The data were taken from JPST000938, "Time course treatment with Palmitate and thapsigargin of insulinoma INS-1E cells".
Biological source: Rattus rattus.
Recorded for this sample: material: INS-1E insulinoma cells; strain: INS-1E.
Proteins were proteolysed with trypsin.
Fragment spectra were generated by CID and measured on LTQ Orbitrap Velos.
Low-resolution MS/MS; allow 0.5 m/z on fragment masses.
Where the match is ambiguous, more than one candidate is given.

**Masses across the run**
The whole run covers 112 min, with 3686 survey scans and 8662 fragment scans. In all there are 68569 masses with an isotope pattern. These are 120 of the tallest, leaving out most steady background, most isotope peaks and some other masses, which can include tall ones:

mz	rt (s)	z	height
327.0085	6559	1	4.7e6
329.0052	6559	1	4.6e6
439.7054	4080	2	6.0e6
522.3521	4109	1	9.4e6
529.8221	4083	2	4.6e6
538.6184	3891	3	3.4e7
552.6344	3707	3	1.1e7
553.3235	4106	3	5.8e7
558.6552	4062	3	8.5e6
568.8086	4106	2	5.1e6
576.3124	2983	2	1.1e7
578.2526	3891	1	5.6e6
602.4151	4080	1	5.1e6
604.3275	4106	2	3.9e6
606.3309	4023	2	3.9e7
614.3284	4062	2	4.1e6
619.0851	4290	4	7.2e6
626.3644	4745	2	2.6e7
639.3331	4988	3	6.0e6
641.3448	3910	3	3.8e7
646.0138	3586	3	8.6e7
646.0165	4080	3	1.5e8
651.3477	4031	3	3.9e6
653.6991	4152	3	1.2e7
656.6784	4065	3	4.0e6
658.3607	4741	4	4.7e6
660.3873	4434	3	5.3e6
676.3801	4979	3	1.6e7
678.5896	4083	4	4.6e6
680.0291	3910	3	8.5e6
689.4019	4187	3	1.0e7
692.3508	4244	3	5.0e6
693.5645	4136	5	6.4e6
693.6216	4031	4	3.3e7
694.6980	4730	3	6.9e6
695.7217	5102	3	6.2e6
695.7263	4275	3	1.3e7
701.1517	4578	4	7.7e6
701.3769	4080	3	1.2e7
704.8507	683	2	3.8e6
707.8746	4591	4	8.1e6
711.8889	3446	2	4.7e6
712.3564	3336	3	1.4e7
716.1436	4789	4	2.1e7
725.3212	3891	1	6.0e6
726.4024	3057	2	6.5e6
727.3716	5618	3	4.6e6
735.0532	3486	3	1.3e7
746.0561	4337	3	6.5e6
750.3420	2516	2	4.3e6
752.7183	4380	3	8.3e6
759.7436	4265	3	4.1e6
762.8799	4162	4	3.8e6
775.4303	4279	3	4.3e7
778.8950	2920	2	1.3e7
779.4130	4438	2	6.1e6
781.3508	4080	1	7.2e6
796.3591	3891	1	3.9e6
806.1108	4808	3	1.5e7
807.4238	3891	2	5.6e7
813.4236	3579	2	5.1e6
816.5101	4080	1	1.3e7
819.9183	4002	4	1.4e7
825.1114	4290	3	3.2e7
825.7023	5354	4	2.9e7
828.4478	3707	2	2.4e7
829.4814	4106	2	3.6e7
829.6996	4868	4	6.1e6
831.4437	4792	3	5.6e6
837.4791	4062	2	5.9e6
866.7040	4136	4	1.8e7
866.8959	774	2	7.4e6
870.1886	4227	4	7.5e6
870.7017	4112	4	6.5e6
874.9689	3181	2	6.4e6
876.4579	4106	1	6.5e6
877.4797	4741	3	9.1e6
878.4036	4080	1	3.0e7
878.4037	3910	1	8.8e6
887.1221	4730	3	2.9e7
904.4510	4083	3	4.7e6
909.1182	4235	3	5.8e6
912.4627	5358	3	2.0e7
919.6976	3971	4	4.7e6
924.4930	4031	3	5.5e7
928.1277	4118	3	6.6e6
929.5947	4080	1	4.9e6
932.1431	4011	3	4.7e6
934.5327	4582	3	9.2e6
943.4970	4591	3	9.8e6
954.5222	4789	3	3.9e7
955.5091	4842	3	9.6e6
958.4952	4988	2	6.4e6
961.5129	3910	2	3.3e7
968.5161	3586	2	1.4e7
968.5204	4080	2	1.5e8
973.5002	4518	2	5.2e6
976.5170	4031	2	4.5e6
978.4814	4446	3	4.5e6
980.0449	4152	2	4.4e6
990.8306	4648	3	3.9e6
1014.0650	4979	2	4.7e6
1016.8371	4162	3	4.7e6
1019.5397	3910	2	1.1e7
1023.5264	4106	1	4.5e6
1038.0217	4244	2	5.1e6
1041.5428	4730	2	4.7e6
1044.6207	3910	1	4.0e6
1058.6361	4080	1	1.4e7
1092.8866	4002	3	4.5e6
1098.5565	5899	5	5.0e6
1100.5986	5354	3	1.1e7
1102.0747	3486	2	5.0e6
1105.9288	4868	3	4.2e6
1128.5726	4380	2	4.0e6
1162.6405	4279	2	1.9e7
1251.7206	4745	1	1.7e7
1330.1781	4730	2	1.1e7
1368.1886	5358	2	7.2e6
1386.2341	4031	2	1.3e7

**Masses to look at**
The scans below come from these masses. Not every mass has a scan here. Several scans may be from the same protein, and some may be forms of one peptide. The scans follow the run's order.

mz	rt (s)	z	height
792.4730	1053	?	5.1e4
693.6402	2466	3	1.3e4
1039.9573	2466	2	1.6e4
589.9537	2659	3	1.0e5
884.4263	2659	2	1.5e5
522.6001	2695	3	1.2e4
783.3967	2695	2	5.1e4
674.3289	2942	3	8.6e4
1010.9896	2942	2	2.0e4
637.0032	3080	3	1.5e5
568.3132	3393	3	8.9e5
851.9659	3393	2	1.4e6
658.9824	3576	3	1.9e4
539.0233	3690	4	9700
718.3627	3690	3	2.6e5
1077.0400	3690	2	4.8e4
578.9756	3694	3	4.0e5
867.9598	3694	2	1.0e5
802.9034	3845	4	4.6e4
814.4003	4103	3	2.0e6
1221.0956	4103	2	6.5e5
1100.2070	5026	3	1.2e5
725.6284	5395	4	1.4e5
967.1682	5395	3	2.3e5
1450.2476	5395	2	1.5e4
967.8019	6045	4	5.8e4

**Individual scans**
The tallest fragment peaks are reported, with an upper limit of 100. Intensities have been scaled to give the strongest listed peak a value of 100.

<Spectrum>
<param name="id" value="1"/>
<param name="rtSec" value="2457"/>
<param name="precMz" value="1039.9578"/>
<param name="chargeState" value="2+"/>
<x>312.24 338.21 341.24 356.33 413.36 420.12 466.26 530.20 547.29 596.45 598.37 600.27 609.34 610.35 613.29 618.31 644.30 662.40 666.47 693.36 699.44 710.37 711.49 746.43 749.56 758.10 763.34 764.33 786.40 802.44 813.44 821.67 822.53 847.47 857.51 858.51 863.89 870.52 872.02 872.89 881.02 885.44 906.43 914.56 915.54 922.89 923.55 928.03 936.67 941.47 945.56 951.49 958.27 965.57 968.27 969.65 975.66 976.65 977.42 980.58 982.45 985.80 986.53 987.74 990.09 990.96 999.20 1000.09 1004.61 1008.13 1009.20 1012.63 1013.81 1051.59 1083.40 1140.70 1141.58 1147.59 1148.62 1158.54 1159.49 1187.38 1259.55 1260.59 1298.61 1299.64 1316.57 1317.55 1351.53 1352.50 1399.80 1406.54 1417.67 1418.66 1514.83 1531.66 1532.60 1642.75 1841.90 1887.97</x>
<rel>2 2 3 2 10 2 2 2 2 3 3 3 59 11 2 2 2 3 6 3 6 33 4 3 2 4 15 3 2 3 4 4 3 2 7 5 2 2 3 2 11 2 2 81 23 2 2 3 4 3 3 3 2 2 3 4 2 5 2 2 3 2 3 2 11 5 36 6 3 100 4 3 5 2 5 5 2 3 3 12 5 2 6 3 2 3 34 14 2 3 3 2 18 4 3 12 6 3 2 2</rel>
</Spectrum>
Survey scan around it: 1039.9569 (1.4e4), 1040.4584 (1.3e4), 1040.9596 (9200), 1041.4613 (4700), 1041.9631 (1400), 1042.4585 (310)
Peptide call: (ac)-M(ox)ETQNTGTEDGFTPVTHR (very high, 99%)
Source protein: RNA-binding protein PNO1 (Pno1, Q6VBQ8, Rattus norvegicus)
Annotated peaks: y8 (914.56); y5 (609.34); y12 (1316.57); y6 (710.37); y8 M+1 (915.54); y13 (1417.67); b6 (763.34); y12 M+1 (1317.55); y10 (1158.54); y14 (1531.66); y16(2+) (881.02); y5 M+1 (610.35); y3 (413.36); y7 (857.51); y14 M+1 (1532.60); y11 (1259.55); y10 M+1 (1159.49); y7 M+1 (858.51); y13 M+1 (1418.66); y6 M+1 (711.49); y11 M+1 (1260.59); y17(2+) (945.56); b12-NH3 (1352.50); y6-NH3 (693.36); y12-NH3 (1299.64); y15-NH3 (1642.75); b7-H2O (802.44); b6 M+1 (764.33); b3 (420.12); b5-H2O (644.30); y12-H2O (1298.61); b12-H2O (1351.53); y2 (312.24); b4-H2O (530.20)

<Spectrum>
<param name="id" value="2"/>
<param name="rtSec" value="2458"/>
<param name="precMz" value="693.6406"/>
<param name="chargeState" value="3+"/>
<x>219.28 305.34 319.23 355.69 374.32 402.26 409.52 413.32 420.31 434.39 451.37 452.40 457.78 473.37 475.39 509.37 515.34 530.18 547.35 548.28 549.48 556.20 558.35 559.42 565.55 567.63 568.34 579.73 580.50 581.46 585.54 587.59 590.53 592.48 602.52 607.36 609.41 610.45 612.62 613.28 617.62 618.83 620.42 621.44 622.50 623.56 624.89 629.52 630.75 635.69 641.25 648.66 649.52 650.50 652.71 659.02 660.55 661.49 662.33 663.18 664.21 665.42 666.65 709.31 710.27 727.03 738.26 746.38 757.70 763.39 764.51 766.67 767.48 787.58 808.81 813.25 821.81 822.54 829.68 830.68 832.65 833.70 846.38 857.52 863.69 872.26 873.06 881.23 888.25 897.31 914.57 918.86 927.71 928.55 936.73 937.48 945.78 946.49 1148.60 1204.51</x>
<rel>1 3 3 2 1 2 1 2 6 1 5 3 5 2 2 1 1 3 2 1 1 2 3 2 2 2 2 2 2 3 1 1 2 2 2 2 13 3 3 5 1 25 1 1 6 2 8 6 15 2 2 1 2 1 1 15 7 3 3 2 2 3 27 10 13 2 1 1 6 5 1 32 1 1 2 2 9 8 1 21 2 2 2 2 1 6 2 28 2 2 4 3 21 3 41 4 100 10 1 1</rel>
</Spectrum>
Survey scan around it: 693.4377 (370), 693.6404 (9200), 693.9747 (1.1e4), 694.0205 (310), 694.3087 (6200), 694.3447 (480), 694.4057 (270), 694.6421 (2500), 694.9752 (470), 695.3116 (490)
The same neutral mass as scan 1, at another charge and at about the same time. Shared peaks include scan 1's b3, b6, y5, y6, y7, y8, y16(2+) and y17(2+).
Peptide call: (ac)-M(ox)ETQNTGTEDGFTPVTHR (very high, 99%)
Source protein: RNA-binding protein PNO1 (Pno1, Q6VBQ8, Rattus norvegicus)
Annotated peaks: y17(2+) (945.78); y17-H2O(2+) (936.73); y14(2+) (766.67); y16(2+) (881.23); y15(2+) (830.68); y12(2+) (659.02); y11(2+) or y17(3+) (630.75); y5 (609.41); y6 (710.27); y13(2+) (709.31); y15-H2O(2+) or y15-NH3(2+) (821.81); y17-H2O(3+) (624.89); b3 (420.31); b6 (763.39); y8 (914.57); y5(2+) (305.34); b2 (319.23); y5 M+1 (610.45); b4-H2O (530.18); b5 (662.33); b3-H2O (402.26); y7 (857.52); b6 M+1 (764.51)

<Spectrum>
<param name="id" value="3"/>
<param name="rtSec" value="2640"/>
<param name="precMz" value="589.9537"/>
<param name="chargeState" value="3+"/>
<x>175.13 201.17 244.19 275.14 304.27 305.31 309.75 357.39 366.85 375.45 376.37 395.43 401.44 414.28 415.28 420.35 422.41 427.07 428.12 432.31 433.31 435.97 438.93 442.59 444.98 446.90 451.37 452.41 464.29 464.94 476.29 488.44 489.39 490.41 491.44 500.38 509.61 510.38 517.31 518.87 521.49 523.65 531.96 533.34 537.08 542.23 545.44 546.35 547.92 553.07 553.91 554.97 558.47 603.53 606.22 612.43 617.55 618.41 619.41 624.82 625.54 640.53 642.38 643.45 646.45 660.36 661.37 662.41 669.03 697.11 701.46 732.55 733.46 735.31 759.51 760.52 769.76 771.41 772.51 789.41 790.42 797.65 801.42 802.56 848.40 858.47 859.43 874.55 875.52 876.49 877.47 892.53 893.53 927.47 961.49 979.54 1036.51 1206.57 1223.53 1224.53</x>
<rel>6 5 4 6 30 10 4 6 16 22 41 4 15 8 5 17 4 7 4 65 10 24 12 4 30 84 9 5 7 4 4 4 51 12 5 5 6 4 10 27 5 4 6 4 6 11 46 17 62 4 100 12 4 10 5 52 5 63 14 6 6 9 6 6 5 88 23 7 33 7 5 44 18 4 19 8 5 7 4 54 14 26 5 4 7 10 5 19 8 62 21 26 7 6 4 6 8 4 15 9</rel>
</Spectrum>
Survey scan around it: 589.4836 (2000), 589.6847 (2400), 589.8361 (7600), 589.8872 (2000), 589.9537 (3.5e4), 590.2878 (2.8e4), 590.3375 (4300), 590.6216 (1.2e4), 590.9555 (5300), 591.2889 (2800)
Peptide call: (itraq8)-ALENC(cam)SEDLQER (very high, 99%)
Source protein: Carbonyl reductase [NADPH] 3 (Cbr3, B2GV72, Rattus norvegicus)
Annotated peaks: y5 (660.36); y3 (432.31); b3 (618.41); y7 (876.49); y6 (789.41); b8(2+) (612.43); b2 (489.39); y4 (545.44); b4 (732.55); b1 (376.37); b9(2+) (669.03); y2 (304.27); y8(2+) (518.87); b11(2+) (797.65); b5 (892.53); y5 M+1 (661.37); y7 M+1 (877.47); b5-H2O (874.55); b4 M+1 (733.46); y4 M+1 (546.35); b4(2+) (366.85); b8 (1223.53); y6 M+1 (790.42); b3 M+1 (619.41); y7(2+) (438.93); y3 M+1 (433.31); y7-H2O (858.47); b8-H2O(2+) (603.53); y10(2+) (640.53); b8 M+1 (1224.53); y8 (1036.51); y3-H2O (414.28); y11(2+) (697.11); b5 M+1 (893.53); y6-H2O (771.41); b6 (979.54); y1 (175.13); y5-H2O (642.38); y6(2+) (395.43); b8-NH3 (1206.57); y6-H2O M+1 (772.51)

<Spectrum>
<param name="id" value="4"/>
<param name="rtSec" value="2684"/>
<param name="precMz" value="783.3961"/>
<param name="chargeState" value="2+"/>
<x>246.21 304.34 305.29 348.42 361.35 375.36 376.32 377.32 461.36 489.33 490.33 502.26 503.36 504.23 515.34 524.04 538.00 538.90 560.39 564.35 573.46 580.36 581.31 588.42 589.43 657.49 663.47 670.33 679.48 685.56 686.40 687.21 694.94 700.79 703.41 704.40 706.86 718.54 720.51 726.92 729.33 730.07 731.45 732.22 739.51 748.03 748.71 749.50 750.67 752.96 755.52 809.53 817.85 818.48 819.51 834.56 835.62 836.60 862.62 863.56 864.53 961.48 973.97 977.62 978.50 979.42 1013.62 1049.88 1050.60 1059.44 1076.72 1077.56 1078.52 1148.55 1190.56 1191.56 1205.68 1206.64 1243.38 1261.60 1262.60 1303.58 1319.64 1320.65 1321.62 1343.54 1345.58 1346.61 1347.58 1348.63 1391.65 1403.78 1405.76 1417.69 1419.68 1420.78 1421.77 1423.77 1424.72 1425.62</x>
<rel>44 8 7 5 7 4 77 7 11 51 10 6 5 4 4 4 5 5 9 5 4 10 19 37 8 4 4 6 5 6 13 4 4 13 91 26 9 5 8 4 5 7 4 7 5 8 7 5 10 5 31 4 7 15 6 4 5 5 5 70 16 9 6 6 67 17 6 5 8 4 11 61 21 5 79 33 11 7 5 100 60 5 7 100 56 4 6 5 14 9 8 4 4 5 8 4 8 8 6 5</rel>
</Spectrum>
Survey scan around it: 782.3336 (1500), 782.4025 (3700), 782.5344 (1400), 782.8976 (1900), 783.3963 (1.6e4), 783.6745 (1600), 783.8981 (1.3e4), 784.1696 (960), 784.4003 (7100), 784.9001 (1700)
Peptide call: (itraq8)-ALVC(cam)DNVEDAR (very high, 99%)
Source protein: Structural maintenance of chromosomes protein 1A (Smc1a, Q9Z1M9, Rattus norvegicus)
Annotated peaks: b9 (1320.65); y6 (703.41); y10 (1190.56); b1 (376.32); b5 (863.56); y8 (978.50); y9 (1077.56); b9 M+1 (1321.62); b2 (489.33); y2 (246.21); b3 (588.42); y10 M+1 (1191.56); y6 M+1 (704.40); y9 M+1 (1078.52); y8 M+1 (979.42); b5 M+1 (864.53); y7 (818.48); y6-NH3 (686.40); a2 (461.36); b8 (1205.68); b7 (1076.72); y4 (490.33); a3 (560.39); y8-NH3 (961.48); a4 (720.51); b10 (1391.65); b8 M+1 (1206.64); b1 M+1 (377.32); y3 (361.35); b6 (977.62); y7 M+1 (819.51); a1 (348.42); b9-NH3 (1303.58); y6-NH3 M+1 (687.21)

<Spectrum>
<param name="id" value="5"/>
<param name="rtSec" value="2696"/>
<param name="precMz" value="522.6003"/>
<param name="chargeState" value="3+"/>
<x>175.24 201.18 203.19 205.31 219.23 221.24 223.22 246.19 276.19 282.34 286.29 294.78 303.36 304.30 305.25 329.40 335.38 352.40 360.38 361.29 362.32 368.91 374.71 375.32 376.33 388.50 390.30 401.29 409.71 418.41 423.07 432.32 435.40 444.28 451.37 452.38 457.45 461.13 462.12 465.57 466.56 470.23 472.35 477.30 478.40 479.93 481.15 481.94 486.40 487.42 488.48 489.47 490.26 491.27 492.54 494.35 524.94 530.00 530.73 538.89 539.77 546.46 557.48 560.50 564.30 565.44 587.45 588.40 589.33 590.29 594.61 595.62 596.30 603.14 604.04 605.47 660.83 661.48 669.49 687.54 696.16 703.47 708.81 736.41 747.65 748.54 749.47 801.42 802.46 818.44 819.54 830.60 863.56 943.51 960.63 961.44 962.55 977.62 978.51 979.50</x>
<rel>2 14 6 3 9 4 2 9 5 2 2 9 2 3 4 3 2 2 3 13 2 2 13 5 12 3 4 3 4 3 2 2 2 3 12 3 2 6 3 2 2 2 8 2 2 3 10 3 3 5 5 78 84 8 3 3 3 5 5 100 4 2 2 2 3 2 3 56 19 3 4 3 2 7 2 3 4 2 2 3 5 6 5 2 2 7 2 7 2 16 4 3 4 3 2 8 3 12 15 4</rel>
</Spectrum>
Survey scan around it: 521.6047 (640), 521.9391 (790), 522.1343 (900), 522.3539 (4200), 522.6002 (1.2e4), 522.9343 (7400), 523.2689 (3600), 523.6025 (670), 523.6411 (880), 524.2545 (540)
Same neutral mass as scan 4, at another charge and at about the same time. The peaks in common include scan 4's b5, b6, y2, y3, y4, y6, y7 and y8.
Peptide call: (itraq8)-ALVC(cam)DNVEDAR (very high, 99%)
Source protein: Structural maintenance of chromosomes protein 1A (Smc1a, Q9Z1M9, Rattus norvegicus)
Annotated peaks: b7(2+) (538.89); y4 (490.26); b6(2+) or b2 (489.47); b3 (588.40); y7 (818.44); y8 (978.51); y3 (361.29); b6 (977.62); b1 (376.33); y2 (246.19); y8-NH3 (961.44); y4-H2O (472.35); y4 M+1 (491.27); b4 (748.54); y6 (703.47); y7 M+1 (819.54); b5 (863.56); y8 M+1 (979.50); y8-NH3 M+1 (962.55); y3 M+1 (362.32); a3 (560.50); b4 M+1 (749.47); y1 (175.24)

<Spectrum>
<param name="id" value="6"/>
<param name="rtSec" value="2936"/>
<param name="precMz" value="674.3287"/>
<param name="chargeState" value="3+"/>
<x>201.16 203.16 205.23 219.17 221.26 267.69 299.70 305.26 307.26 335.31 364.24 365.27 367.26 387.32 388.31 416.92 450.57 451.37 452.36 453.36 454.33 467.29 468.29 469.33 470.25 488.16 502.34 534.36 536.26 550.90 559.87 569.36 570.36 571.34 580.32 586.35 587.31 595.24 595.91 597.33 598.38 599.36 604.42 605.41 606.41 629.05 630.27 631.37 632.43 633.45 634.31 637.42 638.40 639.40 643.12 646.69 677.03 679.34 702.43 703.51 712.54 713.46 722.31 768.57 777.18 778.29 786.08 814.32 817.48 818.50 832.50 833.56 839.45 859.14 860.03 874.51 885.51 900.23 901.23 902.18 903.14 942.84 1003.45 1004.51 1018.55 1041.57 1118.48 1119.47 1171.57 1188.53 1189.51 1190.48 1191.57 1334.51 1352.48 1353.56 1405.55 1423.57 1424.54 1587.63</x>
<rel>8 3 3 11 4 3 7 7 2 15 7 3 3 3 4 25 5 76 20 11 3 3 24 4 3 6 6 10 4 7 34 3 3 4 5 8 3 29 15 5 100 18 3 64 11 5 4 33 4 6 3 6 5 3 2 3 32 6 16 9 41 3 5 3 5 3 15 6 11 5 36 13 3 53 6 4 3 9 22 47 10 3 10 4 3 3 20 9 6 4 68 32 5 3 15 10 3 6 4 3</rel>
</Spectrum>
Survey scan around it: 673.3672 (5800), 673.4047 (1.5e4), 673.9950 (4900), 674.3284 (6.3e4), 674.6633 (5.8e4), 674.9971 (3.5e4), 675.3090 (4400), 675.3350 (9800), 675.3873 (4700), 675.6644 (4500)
Peptide call: (itraq8)-YYADGEDAYAM(ox)K(itraq8) (very high, 99%)
Source protein: N-alpha-acetyltransferase 11 (Naa11, Q4V8K3, Rattus norvegicus)
Annotated peaks: y2 (598.38); y1 (451.37); b8 (1189.51); b10(2+) (712.54); y4 (832.50); b7(2+) (559.87); b2 (631.37); b9(2+) (677.03); b8 M+1 (1190.48); b8(2+) (595.24); y4(2+) (416.92); b1 (468.29); b7 (1118.48); y1 M+1 (452.36); y2 M+1 (599.36); b3 (702.43); b11(2+) (786.08); y3(2+) (335.31); b9 (1352.48); y4 M+1 (833.56); b4 (817.48); b9 M+1 (1353.56); b6 (1003.45); b7 M+1 (1119.47); b3 M+1 (703.51); b8-H2O(2+) (586.35); y2(2+) (299.70); b10 (1423.57); b6(2+) (502.34); b8-H2O (1171.57); y2-H2O (580.32); b4 M+1 (818.50); b2 M+1 (632.43); b5 (874.51); b1 M+1 (469.33); b6 M+1 (1004.51); b10 M+1 (1424.54); y5-H2O (885.51); y6 (1018.55)

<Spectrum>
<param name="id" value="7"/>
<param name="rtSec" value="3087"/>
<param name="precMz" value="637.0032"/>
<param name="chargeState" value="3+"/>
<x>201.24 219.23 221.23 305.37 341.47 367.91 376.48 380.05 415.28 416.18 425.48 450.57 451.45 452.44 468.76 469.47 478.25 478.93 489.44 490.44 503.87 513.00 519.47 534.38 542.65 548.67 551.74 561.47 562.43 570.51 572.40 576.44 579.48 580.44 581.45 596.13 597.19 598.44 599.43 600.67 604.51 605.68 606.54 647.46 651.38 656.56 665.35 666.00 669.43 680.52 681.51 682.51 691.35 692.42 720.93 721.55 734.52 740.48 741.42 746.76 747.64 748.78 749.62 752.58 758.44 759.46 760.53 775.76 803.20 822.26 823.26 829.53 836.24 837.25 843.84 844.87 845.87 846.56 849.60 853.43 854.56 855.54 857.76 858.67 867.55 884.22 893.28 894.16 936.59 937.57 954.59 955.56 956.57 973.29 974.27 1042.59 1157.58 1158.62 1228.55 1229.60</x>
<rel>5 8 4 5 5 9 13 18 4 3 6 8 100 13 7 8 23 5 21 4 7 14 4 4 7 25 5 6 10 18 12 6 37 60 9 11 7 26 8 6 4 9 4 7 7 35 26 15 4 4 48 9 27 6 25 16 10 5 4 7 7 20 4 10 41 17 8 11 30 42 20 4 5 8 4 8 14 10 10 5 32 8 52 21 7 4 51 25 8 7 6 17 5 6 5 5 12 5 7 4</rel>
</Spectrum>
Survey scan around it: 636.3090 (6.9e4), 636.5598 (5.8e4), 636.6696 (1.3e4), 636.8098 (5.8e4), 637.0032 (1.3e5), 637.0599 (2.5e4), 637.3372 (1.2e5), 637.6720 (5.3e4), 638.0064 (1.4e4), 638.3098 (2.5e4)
Peptide call: (itraq8)-ALSDYTSDATEK(itraq8) (very high, 99%)
Source protein: Methionine synthase reductase (Mtrr, Q498R1, Rattus norvegicus)
Annotated peaks: y1 (451.45); y2 (580.44); y3 (681.51); y11-H2O(2+) (758.44); b8(2+) (579.48); b10-H2O(2+) (656.56); b5 (854.56); b4 (691.35); b10(2+) (665.35); b11-H2O(2+) (720.93); b6(2+) or y6(2+) (478.25); b2 (489.44); b8-H2O(2+) (570.51); b6 (955.56); b7-H2O(2+) (513.00); b1 (376.48); y1 M+1 (452.44); b8 (1157.58); y5-H2O (849.60); y4 (752.58); y4-H2O (734.52); y2-H2O (562.43); y3 M+1 (682.51); y2 M+1 (581.45); b5 M+1 (855.54); y6-H2O (936.59); y5 (867.55); b4 M+1 (692.42); y6 (954.59); b3 (576.44); b7 (1042.59); b6 M+1 (956.57); b8 M+1 (1158.62); b2 M+1 (490.44)

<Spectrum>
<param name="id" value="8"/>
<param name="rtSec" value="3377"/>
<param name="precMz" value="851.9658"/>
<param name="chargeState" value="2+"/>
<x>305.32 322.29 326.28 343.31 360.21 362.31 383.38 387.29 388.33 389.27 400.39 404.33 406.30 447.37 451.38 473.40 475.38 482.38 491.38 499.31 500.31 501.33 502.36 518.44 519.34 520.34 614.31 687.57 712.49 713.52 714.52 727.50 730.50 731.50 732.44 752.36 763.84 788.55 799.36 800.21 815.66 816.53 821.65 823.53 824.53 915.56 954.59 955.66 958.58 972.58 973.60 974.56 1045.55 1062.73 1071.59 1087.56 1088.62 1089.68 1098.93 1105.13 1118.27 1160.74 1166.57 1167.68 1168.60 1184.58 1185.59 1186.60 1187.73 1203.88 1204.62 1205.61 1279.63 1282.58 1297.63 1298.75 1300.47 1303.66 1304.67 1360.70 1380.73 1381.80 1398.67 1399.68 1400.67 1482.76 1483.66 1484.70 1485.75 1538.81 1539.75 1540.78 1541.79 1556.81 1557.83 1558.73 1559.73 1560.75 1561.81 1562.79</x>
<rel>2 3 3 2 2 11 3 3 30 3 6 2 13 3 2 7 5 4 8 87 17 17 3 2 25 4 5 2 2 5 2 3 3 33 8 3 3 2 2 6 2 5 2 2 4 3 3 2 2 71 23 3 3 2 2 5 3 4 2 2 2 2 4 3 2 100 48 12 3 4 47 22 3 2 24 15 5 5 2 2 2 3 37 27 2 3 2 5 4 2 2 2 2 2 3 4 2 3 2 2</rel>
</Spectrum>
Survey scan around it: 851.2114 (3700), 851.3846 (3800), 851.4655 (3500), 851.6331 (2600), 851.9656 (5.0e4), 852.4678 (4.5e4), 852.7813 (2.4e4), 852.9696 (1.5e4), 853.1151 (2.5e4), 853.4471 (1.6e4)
Peptide call: (itraq8)-TLPDGSTLDVGPAR (very high, 99%)
Source protein: Beta-centractin (Actr1b, B2RYJ7, Rattus norvegicus)
Annotated peaks: y12 (1184.58); y5 (499.31); y10 (972.58); y12 M+1 (1185.59); b9 (1204.62); b4 (731.50); b2 (519.34); y13 (1297.63); y10 M+1 (973.60); b9 M+1 (1205.61); y5 M+1 (500.31); y13 M+1 (1298.75); b1 (406.30); a2 (491.38); b4 M+1 (732.44); y4 (400.39); b4-H2O (713.52); y11 (1087.56); b10 (1303.66); y6 (614.31); b8 (1089.68); b2 M+1 (520.34); y12-H2O (1166.57); y12-H2O M+1 (1167.68); y11 M+1 (1088.62); y9 (915.56); y10-H2O (954.59); y3-NH3 (326.28); y7 (727.50); y13-H2O (1279.63); b10 M+1 (1304.67); b4-H2O M+1 (714.52); b5 (788.55); y3 (343.31); b11 (1360.70); b8-H2O (1071.59)

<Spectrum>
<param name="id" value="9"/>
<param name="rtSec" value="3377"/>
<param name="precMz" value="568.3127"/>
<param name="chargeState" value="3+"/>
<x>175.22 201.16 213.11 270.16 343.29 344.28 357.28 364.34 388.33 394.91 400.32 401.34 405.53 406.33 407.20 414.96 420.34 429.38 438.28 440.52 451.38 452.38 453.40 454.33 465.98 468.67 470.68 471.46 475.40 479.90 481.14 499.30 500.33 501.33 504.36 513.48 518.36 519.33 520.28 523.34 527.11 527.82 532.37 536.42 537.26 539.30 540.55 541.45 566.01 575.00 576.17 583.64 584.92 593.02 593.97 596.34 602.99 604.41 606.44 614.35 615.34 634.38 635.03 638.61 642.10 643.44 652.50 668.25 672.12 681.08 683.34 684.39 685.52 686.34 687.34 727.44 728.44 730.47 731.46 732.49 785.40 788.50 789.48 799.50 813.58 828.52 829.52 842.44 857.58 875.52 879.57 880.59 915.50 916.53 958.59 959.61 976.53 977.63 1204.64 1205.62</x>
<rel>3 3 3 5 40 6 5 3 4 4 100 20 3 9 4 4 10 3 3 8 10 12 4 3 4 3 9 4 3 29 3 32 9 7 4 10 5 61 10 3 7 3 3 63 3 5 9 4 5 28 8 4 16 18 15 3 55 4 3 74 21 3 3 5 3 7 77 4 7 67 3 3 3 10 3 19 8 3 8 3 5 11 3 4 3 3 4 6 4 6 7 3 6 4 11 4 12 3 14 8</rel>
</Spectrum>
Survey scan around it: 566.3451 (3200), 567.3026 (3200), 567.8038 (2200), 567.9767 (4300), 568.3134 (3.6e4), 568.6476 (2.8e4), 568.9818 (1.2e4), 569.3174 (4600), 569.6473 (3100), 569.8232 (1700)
The same neutral mass as scan 8, in a different charge state and at about the same time. Shared peaks include that scan's b5, b9, y3, y4, y5, y6, y7 and y9.
Peptide call: (itraq8)-TLPDGSTLDVGPAR (very high, 99%)
Source protein: Beta-centractin (Actr1b, B2RYJ7, Rattus norvegicus)
Annotated peaks: y4 (400.32); b10(2+) (652.50); y6 (614.35); b11(2+) (681.08); b8-H2O(2+) (536.42); b2 (519.33); b9(2+) (602.99); y3 (343.29); y5 (499.30); b7-H2O(2+) (479.90); y6 M+1 (615.34); y4 M+1 (401.34); y7 (727.44); y12(2+) (593.02); b9 (1204.64); b7 (976.53); b5 (788.50); b7-H2O (958.59); b2 M+1 (520.28); y5 M+1 (500.33); b1 (406.33); b4 (731.46); b9 M+1 (1205.62); y7 M+1 (728.44); b6 (875.52); y9 (915.50); b7-H2O M+1 (959.61); y9 M+1 (916.53); b4 M+1 (732.49); y8 (828.52); b5 M+1 (789.48); b7 M+1 (977.63); y7(2+) (364.34); y6-H2O (596.34); y1 (175.22)

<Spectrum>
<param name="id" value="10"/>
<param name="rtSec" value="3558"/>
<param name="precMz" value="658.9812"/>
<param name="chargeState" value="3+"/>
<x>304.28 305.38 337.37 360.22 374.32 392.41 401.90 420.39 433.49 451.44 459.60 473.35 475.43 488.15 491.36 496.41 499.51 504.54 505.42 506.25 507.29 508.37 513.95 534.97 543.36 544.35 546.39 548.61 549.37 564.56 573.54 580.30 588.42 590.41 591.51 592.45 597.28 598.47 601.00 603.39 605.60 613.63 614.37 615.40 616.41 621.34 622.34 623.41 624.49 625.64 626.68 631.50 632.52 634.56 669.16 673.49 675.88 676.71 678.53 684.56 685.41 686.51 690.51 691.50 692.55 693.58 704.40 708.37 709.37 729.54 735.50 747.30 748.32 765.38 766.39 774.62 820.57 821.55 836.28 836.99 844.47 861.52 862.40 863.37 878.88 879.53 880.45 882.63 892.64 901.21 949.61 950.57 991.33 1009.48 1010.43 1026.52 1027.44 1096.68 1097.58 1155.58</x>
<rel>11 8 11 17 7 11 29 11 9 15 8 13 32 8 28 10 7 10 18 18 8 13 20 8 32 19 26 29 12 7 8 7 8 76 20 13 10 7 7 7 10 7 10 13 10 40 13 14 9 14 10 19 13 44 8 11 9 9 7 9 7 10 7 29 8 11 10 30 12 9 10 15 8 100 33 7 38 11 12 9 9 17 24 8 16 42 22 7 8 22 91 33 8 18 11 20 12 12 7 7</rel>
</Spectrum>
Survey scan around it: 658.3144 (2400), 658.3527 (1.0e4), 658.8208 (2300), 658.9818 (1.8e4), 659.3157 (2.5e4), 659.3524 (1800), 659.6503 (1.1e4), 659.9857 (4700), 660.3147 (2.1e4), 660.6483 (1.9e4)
Peptide call: (itraq8)-SVVTEEFNGSDW(ox)ER (high, 90%)
Source protein: Centromere protein V (Cenpv, D4A9A3, Rattus norvegicus)
Annotated peaks: y6 (765.38); b6 (949.61); b3 (590.41); b9(2+) (634.56); y7 (879.53); y4 (621.34); b5 (820.57); b6 M+1 (950.57); y6 M+1 (766.39); b6(2+) (475.43); y5 (708.37); b4 (691.50); b2 (491.36); y7 M+1 (880.45); b13(2+) (901.21); y8 (1026.52); y8(2+) (513.95); b3 M+1 (591.51); y4 M+1 (622.34); b2-H2O (473.35); y8 M+1 (1027.44); y5 M+1 (709.37); b7 (1096.68); b4-H2O (673.49); b5 M+1 (821.55); y11(2+) (693.58); b1 (392.41); y2 (304.28); b11(2+) (735.50); b4 M+1 (692.55); b7 M+1 (1097.58); y4-H2O (603.39); y9 (1155.58)

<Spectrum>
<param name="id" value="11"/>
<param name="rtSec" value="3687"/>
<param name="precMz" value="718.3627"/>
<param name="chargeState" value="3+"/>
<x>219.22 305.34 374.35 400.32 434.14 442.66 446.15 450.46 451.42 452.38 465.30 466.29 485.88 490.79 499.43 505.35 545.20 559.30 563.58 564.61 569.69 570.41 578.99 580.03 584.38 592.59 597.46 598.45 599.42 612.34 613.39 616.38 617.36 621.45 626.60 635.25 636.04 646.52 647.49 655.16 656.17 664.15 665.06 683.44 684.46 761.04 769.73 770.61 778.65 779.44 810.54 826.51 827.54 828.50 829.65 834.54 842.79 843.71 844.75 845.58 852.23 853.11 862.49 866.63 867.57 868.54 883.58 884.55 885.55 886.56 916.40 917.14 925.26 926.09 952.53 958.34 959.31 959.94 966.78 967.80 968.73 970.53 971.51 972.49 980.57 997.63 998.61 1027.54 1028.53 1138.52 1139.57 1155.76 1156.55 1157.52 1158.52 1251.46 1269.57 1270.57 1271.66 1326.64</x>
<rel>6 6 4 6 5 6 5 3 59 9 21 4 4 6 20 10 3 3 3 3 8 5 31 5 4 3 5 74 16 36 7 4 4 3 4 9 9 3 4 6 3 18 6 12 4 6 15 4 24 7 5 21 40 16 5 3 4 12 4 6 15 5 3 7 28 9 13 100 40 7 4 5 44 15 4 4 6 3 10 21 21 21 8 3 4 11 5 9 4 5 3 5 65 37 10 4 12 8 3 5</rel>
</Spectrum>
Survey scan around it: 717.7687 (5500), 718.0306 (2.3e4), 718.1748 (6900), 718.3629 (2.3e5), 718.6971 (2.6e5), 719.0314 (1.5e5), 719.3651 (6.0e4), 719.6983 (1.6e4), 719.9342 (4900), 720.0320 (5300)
Peptide call: (itraq8)-C(cam)FVDGSGEIGNDFK(itraq8) (very high, 99%)
Source protein: Coxsackievirus and adenovirus receptor homolog (Cxadr, Q9R066, Rattus norvegicus)
Annotated peaks: y5 (884.55); y2 (598.45); b8 (1156.55); y1 (451.42); y5 M+1 (885.55); y4 (827.54); b8 M+1 (1157.52); b2 (612.34); b8(2+) (578.99); y5-NH3 (867.57); b12(2+) (778.65); b6 (970.53); b1 (465.30); b4 (826.51); y6(2+) (499.43); b10(2+) (664.15); y2 M+1 (599.42); y4 M+1 (828.50); b13(2+) (852.23); b5 (883.58); a3 (683.44); b9 (1269.57); y6 (997.63); b7-H2O(2+) (505.35); b9(2+) (635.25); y5-NH3 M+1 (868.54); y1 M+1 (452.38); b7 (1027.54); b9 M+1 (1270.57); b6 M+1 (971.51); b2 M+1 (613.39); y6 M+1 (998.61); y4-NH3 (810.54); b10 (1326.64); b7 M+1 (1028.53); y6-NH3 (980.57); b1 M+1 (466.29); b6-H2O (952.53); a2 (584.38)

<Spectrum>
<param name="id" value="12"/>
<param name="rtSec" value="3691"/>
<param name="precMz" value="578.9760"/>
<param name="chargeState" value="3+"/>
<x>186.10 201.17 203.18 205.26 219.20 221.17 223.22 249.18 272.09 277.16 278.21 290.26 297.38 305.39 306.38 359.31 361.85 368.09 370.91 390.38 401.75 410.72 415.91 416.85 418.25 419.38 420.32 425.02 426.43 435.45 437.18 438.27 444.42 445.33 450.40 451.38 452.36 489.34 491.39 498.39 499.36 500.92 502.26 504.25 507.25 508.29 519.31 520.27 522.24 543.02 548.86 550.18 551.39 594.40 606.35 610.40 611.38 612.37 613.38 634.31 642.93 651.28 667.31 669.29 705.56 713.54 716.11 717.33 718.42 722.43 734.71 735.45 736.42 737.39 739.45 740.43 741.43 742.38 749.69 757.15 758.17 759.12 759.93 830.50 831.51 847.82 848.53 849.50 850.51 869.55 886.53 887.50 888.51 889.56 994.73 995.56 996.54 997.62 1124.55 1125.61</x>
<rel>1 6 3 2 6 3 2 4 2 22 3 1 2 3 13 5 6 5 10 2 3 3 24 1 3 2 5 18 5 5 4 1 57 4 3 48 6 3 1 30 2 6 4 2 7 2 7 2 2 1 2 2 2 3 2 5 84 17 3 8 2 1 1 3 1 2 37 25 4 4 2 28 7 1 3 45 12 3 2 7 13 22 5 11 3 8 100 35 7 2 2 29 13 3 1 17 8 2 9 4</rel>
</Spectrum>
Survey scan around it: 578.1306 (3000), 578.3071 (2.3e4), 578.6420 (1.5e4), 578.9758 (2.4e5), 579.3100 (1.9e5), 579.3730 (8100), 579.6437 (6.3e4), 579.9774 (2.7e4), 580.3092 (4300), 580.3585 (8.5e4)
Peptide call: (itraq8)-DVDTIFEC(cam)K(itraq8) (very high, 99%)
Source protein: Zinc finger protein 800 (Zfp800, A0A0G2JY61, Rattus norvegicus)
Annotated peaks: b5 (848.53); y2 (611.38); y4(2+) (444.42); y1 (451.38); y3 (740.43); b5 M+1 (849.50); b6(2+) (498.39); y4 (887.50); b4 (735.45); b5-H2O(2+) (415.91); b5(2+) (425.02); y2 M+1 (612.37); b6 (995.56); y2(2+) (306.38); y4 M+1 (888.51); y3 M+1 (741.43); b5-H2O (830.50); y3(2+) (370.91); b7 (1124.55); b6 M+1 (996.54); b2 (519.31); b4 M+1 (736.42); y5(2+) (500.92); y1 M+1 (452.36); b1 (420.32); y3-H2O (722.43); b7 M+1 (1125.61); y2-NH3 (594.40); b6-H2O(2+) (489.34); b5-H2O M+1 (831.51); b8(2+) (642.93); b2 M+1 (520.27)

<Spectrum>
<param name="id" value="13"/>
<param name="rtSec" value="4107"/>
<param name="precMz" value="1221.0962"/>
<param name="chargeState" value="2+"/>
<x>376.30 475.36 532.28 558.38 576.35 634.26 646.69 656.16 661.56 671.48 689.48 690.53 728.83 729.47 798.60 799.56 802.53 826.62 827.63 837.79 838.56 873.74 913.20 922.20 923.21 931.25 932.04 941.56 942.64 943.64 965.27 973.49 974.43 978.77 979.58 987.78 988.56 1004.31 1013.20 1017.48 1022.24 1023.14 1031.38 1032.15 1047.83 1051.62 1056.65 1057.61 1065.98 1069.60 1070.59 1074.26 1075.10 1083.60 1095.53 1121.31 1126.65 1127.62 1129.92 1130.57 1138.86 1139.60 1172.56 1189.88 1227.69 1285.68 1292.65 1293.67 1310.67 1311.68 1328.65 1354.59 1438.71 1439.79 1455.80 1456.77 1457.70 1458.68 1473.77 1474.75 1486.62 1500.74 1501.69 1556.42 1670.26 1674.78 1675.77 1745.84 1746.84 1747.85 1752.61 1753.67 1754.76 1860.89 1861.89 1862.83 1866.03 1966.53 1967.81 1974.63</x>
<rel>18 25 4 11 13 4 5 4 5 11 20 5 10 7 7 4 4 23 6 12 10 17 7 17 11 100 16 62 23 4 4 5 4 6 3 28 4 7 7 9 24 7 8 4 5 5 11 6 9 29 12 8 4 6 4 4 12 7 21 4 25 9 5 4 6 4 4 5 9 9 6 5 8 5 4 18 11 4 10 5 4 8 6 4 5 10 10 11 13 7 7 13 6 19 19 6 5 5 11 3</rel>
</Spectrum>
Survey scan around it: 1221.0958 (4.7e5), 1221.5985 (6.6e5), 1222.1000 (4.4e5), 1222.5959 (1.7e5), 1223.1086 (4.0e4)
Peptide call: (itraq8)-FEMLNAELEENQELANSR (high, 90%)
Source protein: E3 ubiquitin-protein ligase BRE1B (Rnf40, Q8CJB9, Rattus norvegicus)
Annotated peaks: y16(2+) or y8 (931.25); y6 (689.48); y16 M+1 (1861.89); y16 (1860.89); y3 (376.30); y6-H2O (671.48); b7 (1139.60); y10-NH3 (1172.56); y6 M+1 (690.53); y11-NH3 (1285.68)

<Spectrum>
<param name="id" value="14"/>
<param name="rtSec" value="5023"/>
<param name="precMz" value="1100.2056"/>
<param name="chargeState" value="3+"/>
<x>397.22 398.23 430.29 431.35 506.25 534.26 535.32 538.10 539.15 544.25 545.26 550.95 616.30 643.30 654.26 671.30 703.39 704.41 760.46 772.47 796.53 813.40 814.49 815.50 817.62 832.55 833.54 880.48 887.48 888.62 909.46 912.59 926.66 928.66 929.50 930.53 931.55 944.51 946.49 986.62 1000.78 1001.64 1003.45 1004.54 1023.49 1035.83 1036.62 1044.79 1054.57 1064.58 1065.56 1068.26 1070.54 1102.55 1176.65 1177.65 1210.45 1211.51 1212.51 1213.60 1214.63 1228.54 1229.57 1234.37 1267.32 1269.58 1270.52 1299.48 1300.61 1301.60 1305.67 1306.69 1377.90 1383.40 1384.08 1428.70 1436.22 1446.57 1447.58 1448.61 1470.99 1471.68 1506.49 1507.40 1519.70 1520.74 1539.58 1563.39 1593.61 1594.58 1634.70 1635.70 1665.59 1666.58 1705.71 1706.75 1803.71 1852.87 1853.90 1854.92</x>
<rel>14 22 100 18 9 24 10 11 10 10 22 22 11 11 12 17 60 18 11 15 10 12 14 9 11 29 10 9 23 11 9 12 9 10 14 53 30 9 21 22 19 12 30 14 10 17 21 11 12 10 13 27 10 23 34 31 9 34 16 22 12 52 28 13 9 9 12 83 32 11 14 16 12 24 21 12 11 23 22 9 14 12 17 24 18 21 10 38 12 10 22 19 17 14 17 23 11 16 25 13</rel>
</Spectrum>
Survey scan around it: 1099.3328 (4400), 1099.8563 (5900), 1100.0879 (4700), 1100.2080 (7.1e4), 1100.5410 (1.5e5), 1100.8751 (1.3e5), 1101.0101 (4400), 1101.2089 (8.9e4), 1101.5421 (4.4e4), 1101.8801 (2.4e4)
Peptide call: LHLGIPEAVFVEDVDAFM(ox)AQPGNESADAALR (very high, 99%)
Source protein: Prefoldin subunit 3 (Vbp1, A6KU95, Rattus norvegicus)
Annotated peaks: y4 (430.29); y13 (1299.48); y7 (703.39); b9 (930.53); y12 (1228.54); y12-NH3 (1211.51); b11 (1176.65); y13 M+1 (1300.61); b11 M+1 (1177.65); b9 M+1 (931.55); y10 (1003.45); y12 M+1 (1229.57); b5 (534.26); y26(2+) (1383.40); y14 (1446.57); y14 M+1 (1447.58); y11(2+) (550.95); y5 (545.26); y9 (946.49); b14 M+1 (1520.74); b18(2+) (1000.78); b14 (1519.70); y7 M+1 (704.41); y4 M+1 (431.35); b29(2+) (1506.49); b17 (1852.87); y12-NH3 M+1 (1212.51); b12 (1305.67); b28(2+) (1470.99); y10 M+1 (1004.54); b23(2+) or y23(2+) (1234.37); b8-H2O (813.40); y24(2+) (1270.52); y15 or y30(2+) (1593.61); b26(2+) (1377.90); b7 or b14(2+) (760.46); y6 (616.30); b5 M+1 (535.32)

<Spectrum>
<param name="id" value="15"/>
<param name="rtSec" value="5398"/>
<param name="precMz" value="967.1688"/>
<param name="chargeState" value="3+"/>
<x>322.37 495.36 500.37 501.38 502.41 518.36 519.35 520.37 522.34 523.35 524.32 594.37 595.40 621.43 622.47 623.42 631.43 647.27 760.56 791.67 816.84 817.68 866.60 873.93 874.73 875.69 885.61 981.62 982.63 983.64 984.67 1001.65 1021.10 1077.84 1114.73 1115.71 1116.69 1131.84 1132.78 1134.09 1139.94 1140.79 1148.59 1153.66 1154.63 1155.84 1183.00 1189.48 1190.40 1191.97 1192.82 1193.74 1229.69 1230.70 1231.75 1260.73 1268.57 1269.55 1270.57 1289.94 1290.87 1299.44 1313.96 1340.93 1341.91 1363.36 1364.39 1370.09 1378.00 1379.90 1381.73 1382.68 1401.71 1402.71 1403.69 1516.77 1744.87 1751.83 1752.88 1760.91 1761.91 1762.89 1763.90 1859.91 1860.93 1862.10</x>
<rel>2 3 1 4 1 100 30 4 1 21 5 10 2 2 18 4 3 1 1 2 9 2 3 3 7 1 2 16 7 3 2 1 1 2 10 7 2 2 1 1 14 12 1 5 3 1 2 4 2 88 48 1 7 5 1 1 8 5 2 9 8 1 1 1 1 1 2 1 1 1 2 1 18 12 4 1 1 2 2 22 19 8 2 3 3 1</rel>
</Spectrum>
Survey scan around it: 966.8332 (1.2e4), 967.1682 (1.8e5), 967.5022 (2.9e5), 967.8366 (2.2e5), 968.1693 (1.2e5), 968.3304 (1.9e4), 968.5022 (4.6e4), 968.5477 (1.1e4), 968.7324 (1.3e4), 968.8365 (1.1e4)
Peptide call: (itraq8)-W(diox)VPFDGDDIQLEFVRIDPFVR (high, 90%)
Source protein: Dolichyl-diphosphooligosaccharide--protein glycosyltransferase 48 kDa subunit (Ddost, Q641Y0, Rattus norvegicus)
Annotated peaks: y4 (518.36); b17(2+) (1191.97); y4 M+1 (519.35); b1 (523.35); b2 (622.47); b5 (981.62); y19(2+) (1139.94); a2 (594.37); y13(2+) (816.84); b8 (1268.57); b5 M+1 (982.63); b7 (1153.66); b1 M+1 (524.32); b8 M+1 (1269.55); y20(2+) (1189.48); b2 M+1 (623.42); b7 M+1 (1154.63); a1 (495.36); y14(2+) (873.93); b4 (866.60); b15(2+) (1077.84)

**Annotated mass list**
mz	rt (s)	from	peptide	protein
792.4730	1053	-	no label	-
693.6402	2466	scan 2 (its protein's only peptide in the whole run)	(ac)-M(ox)ETQNTGTEDGFTPVTHR	Pno1 (rests on one peptide)
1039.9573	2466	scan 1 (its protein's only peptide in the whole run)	(ac)-M(ox)ETQNTGTEDGFTPVTHR	Pno1 (rests on one peptide)
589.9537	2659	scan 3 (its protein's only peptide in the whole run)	(itraq8)-ALENC(cam)SEDLQER	Cbr3 (rests on one peptide)
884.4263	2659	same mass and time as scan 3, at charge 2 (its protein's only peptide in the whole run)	(itraq8)-ALENC(cam)SEDLQER	Cbr3 (rests on one peptide)
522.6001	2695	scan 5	(itraq8)-ALVC(cam)DNVEDAR	Smc1a
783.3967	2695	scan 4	(itraq8)-ALVC(cam)DNVEDAR	Smc1a
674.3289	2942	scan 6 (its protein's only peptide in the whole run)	(itraq8)-YYADGEDAYAM(ox)K(itraq8)	Naa11 (rests on one peptide)
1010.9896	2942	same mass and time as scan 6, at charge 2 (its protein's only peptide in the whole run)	(itraq8)-YYADGEDAYAM(ox)K(itraq8)	Naa11 (rests on one peptide)
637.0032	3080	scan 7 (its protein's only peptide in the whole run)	(itraq8)-ALSDYTSDATEK(itraq8)	Mtrr (rests on one peptide)
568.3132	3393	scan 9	(itraq8)-TLPDGSTLDVGPAR	Actr1b
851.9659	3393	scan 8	(itraq8)-TLPDGSTLDVGPAR	Actr1b
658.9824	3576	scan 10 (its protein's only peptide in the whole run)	(itraq8)-SVVTEEFNGSDW(ox)ER	Cenpv (rests on one peptide)
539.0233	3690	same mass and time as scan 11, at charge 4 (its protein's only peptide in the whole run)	(itraq8)-C(cam)FVDGSGEIGNDFK(itraq8)	Cxadr (rests on one peptide)
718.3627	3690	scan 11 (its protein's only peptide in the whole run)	(itraq8)-C(cam)FVDGSGEIGNDFK(itraq8)	Cxadr (rests on one peptide)
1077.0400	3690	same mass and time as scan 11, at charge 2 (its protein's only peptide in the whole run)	(itraq8)-C(cam)FVDGSGEIGNDFK(itraq8)	Cxadr (rests on one peptide)
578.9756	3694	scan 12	(itraq8)-DVDTIFEC(cam)K(itraq8)	Zfp800
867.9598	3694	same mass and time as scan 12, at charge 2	(itraq8)-DVDTIFEC(cam)K(itraq8)	Zfp800
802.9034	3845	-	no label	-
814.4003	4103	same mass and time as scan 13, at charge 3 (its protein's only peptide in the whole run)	(itraq8)-FEMLNAELEENQELANSR	Rnf40 (rests on one peptide)
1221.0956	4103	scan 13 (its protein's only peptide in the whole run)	(itraq8)-FEMLNAELEENQELANSR	Rnf40 (rests on one peptide)
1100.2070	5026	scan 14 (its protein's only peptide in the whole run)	LHLGIPEAVFVEDVDAFM(ox)AQPGNESADAALR	Vbp1 (rests on one peptide)
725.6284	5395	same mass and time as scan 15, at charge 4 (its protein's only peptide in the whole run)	(itraq8)-W(diox)VPFDGDDIQLEFVRIDPFVR	Ddost (rests on one peptide)
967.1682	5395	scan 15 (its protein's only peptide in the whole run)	(itraq8)-W(diox)VPFDGDDIQLEFVRIDPFVR	Ddost (rests on one peptide)
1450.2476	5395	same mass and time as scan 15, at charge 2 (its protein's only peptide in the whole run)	(itraq8)-W(diox)VPFDGDDIQLEFVRIDPFVR	Ddost (rests on one peptide)
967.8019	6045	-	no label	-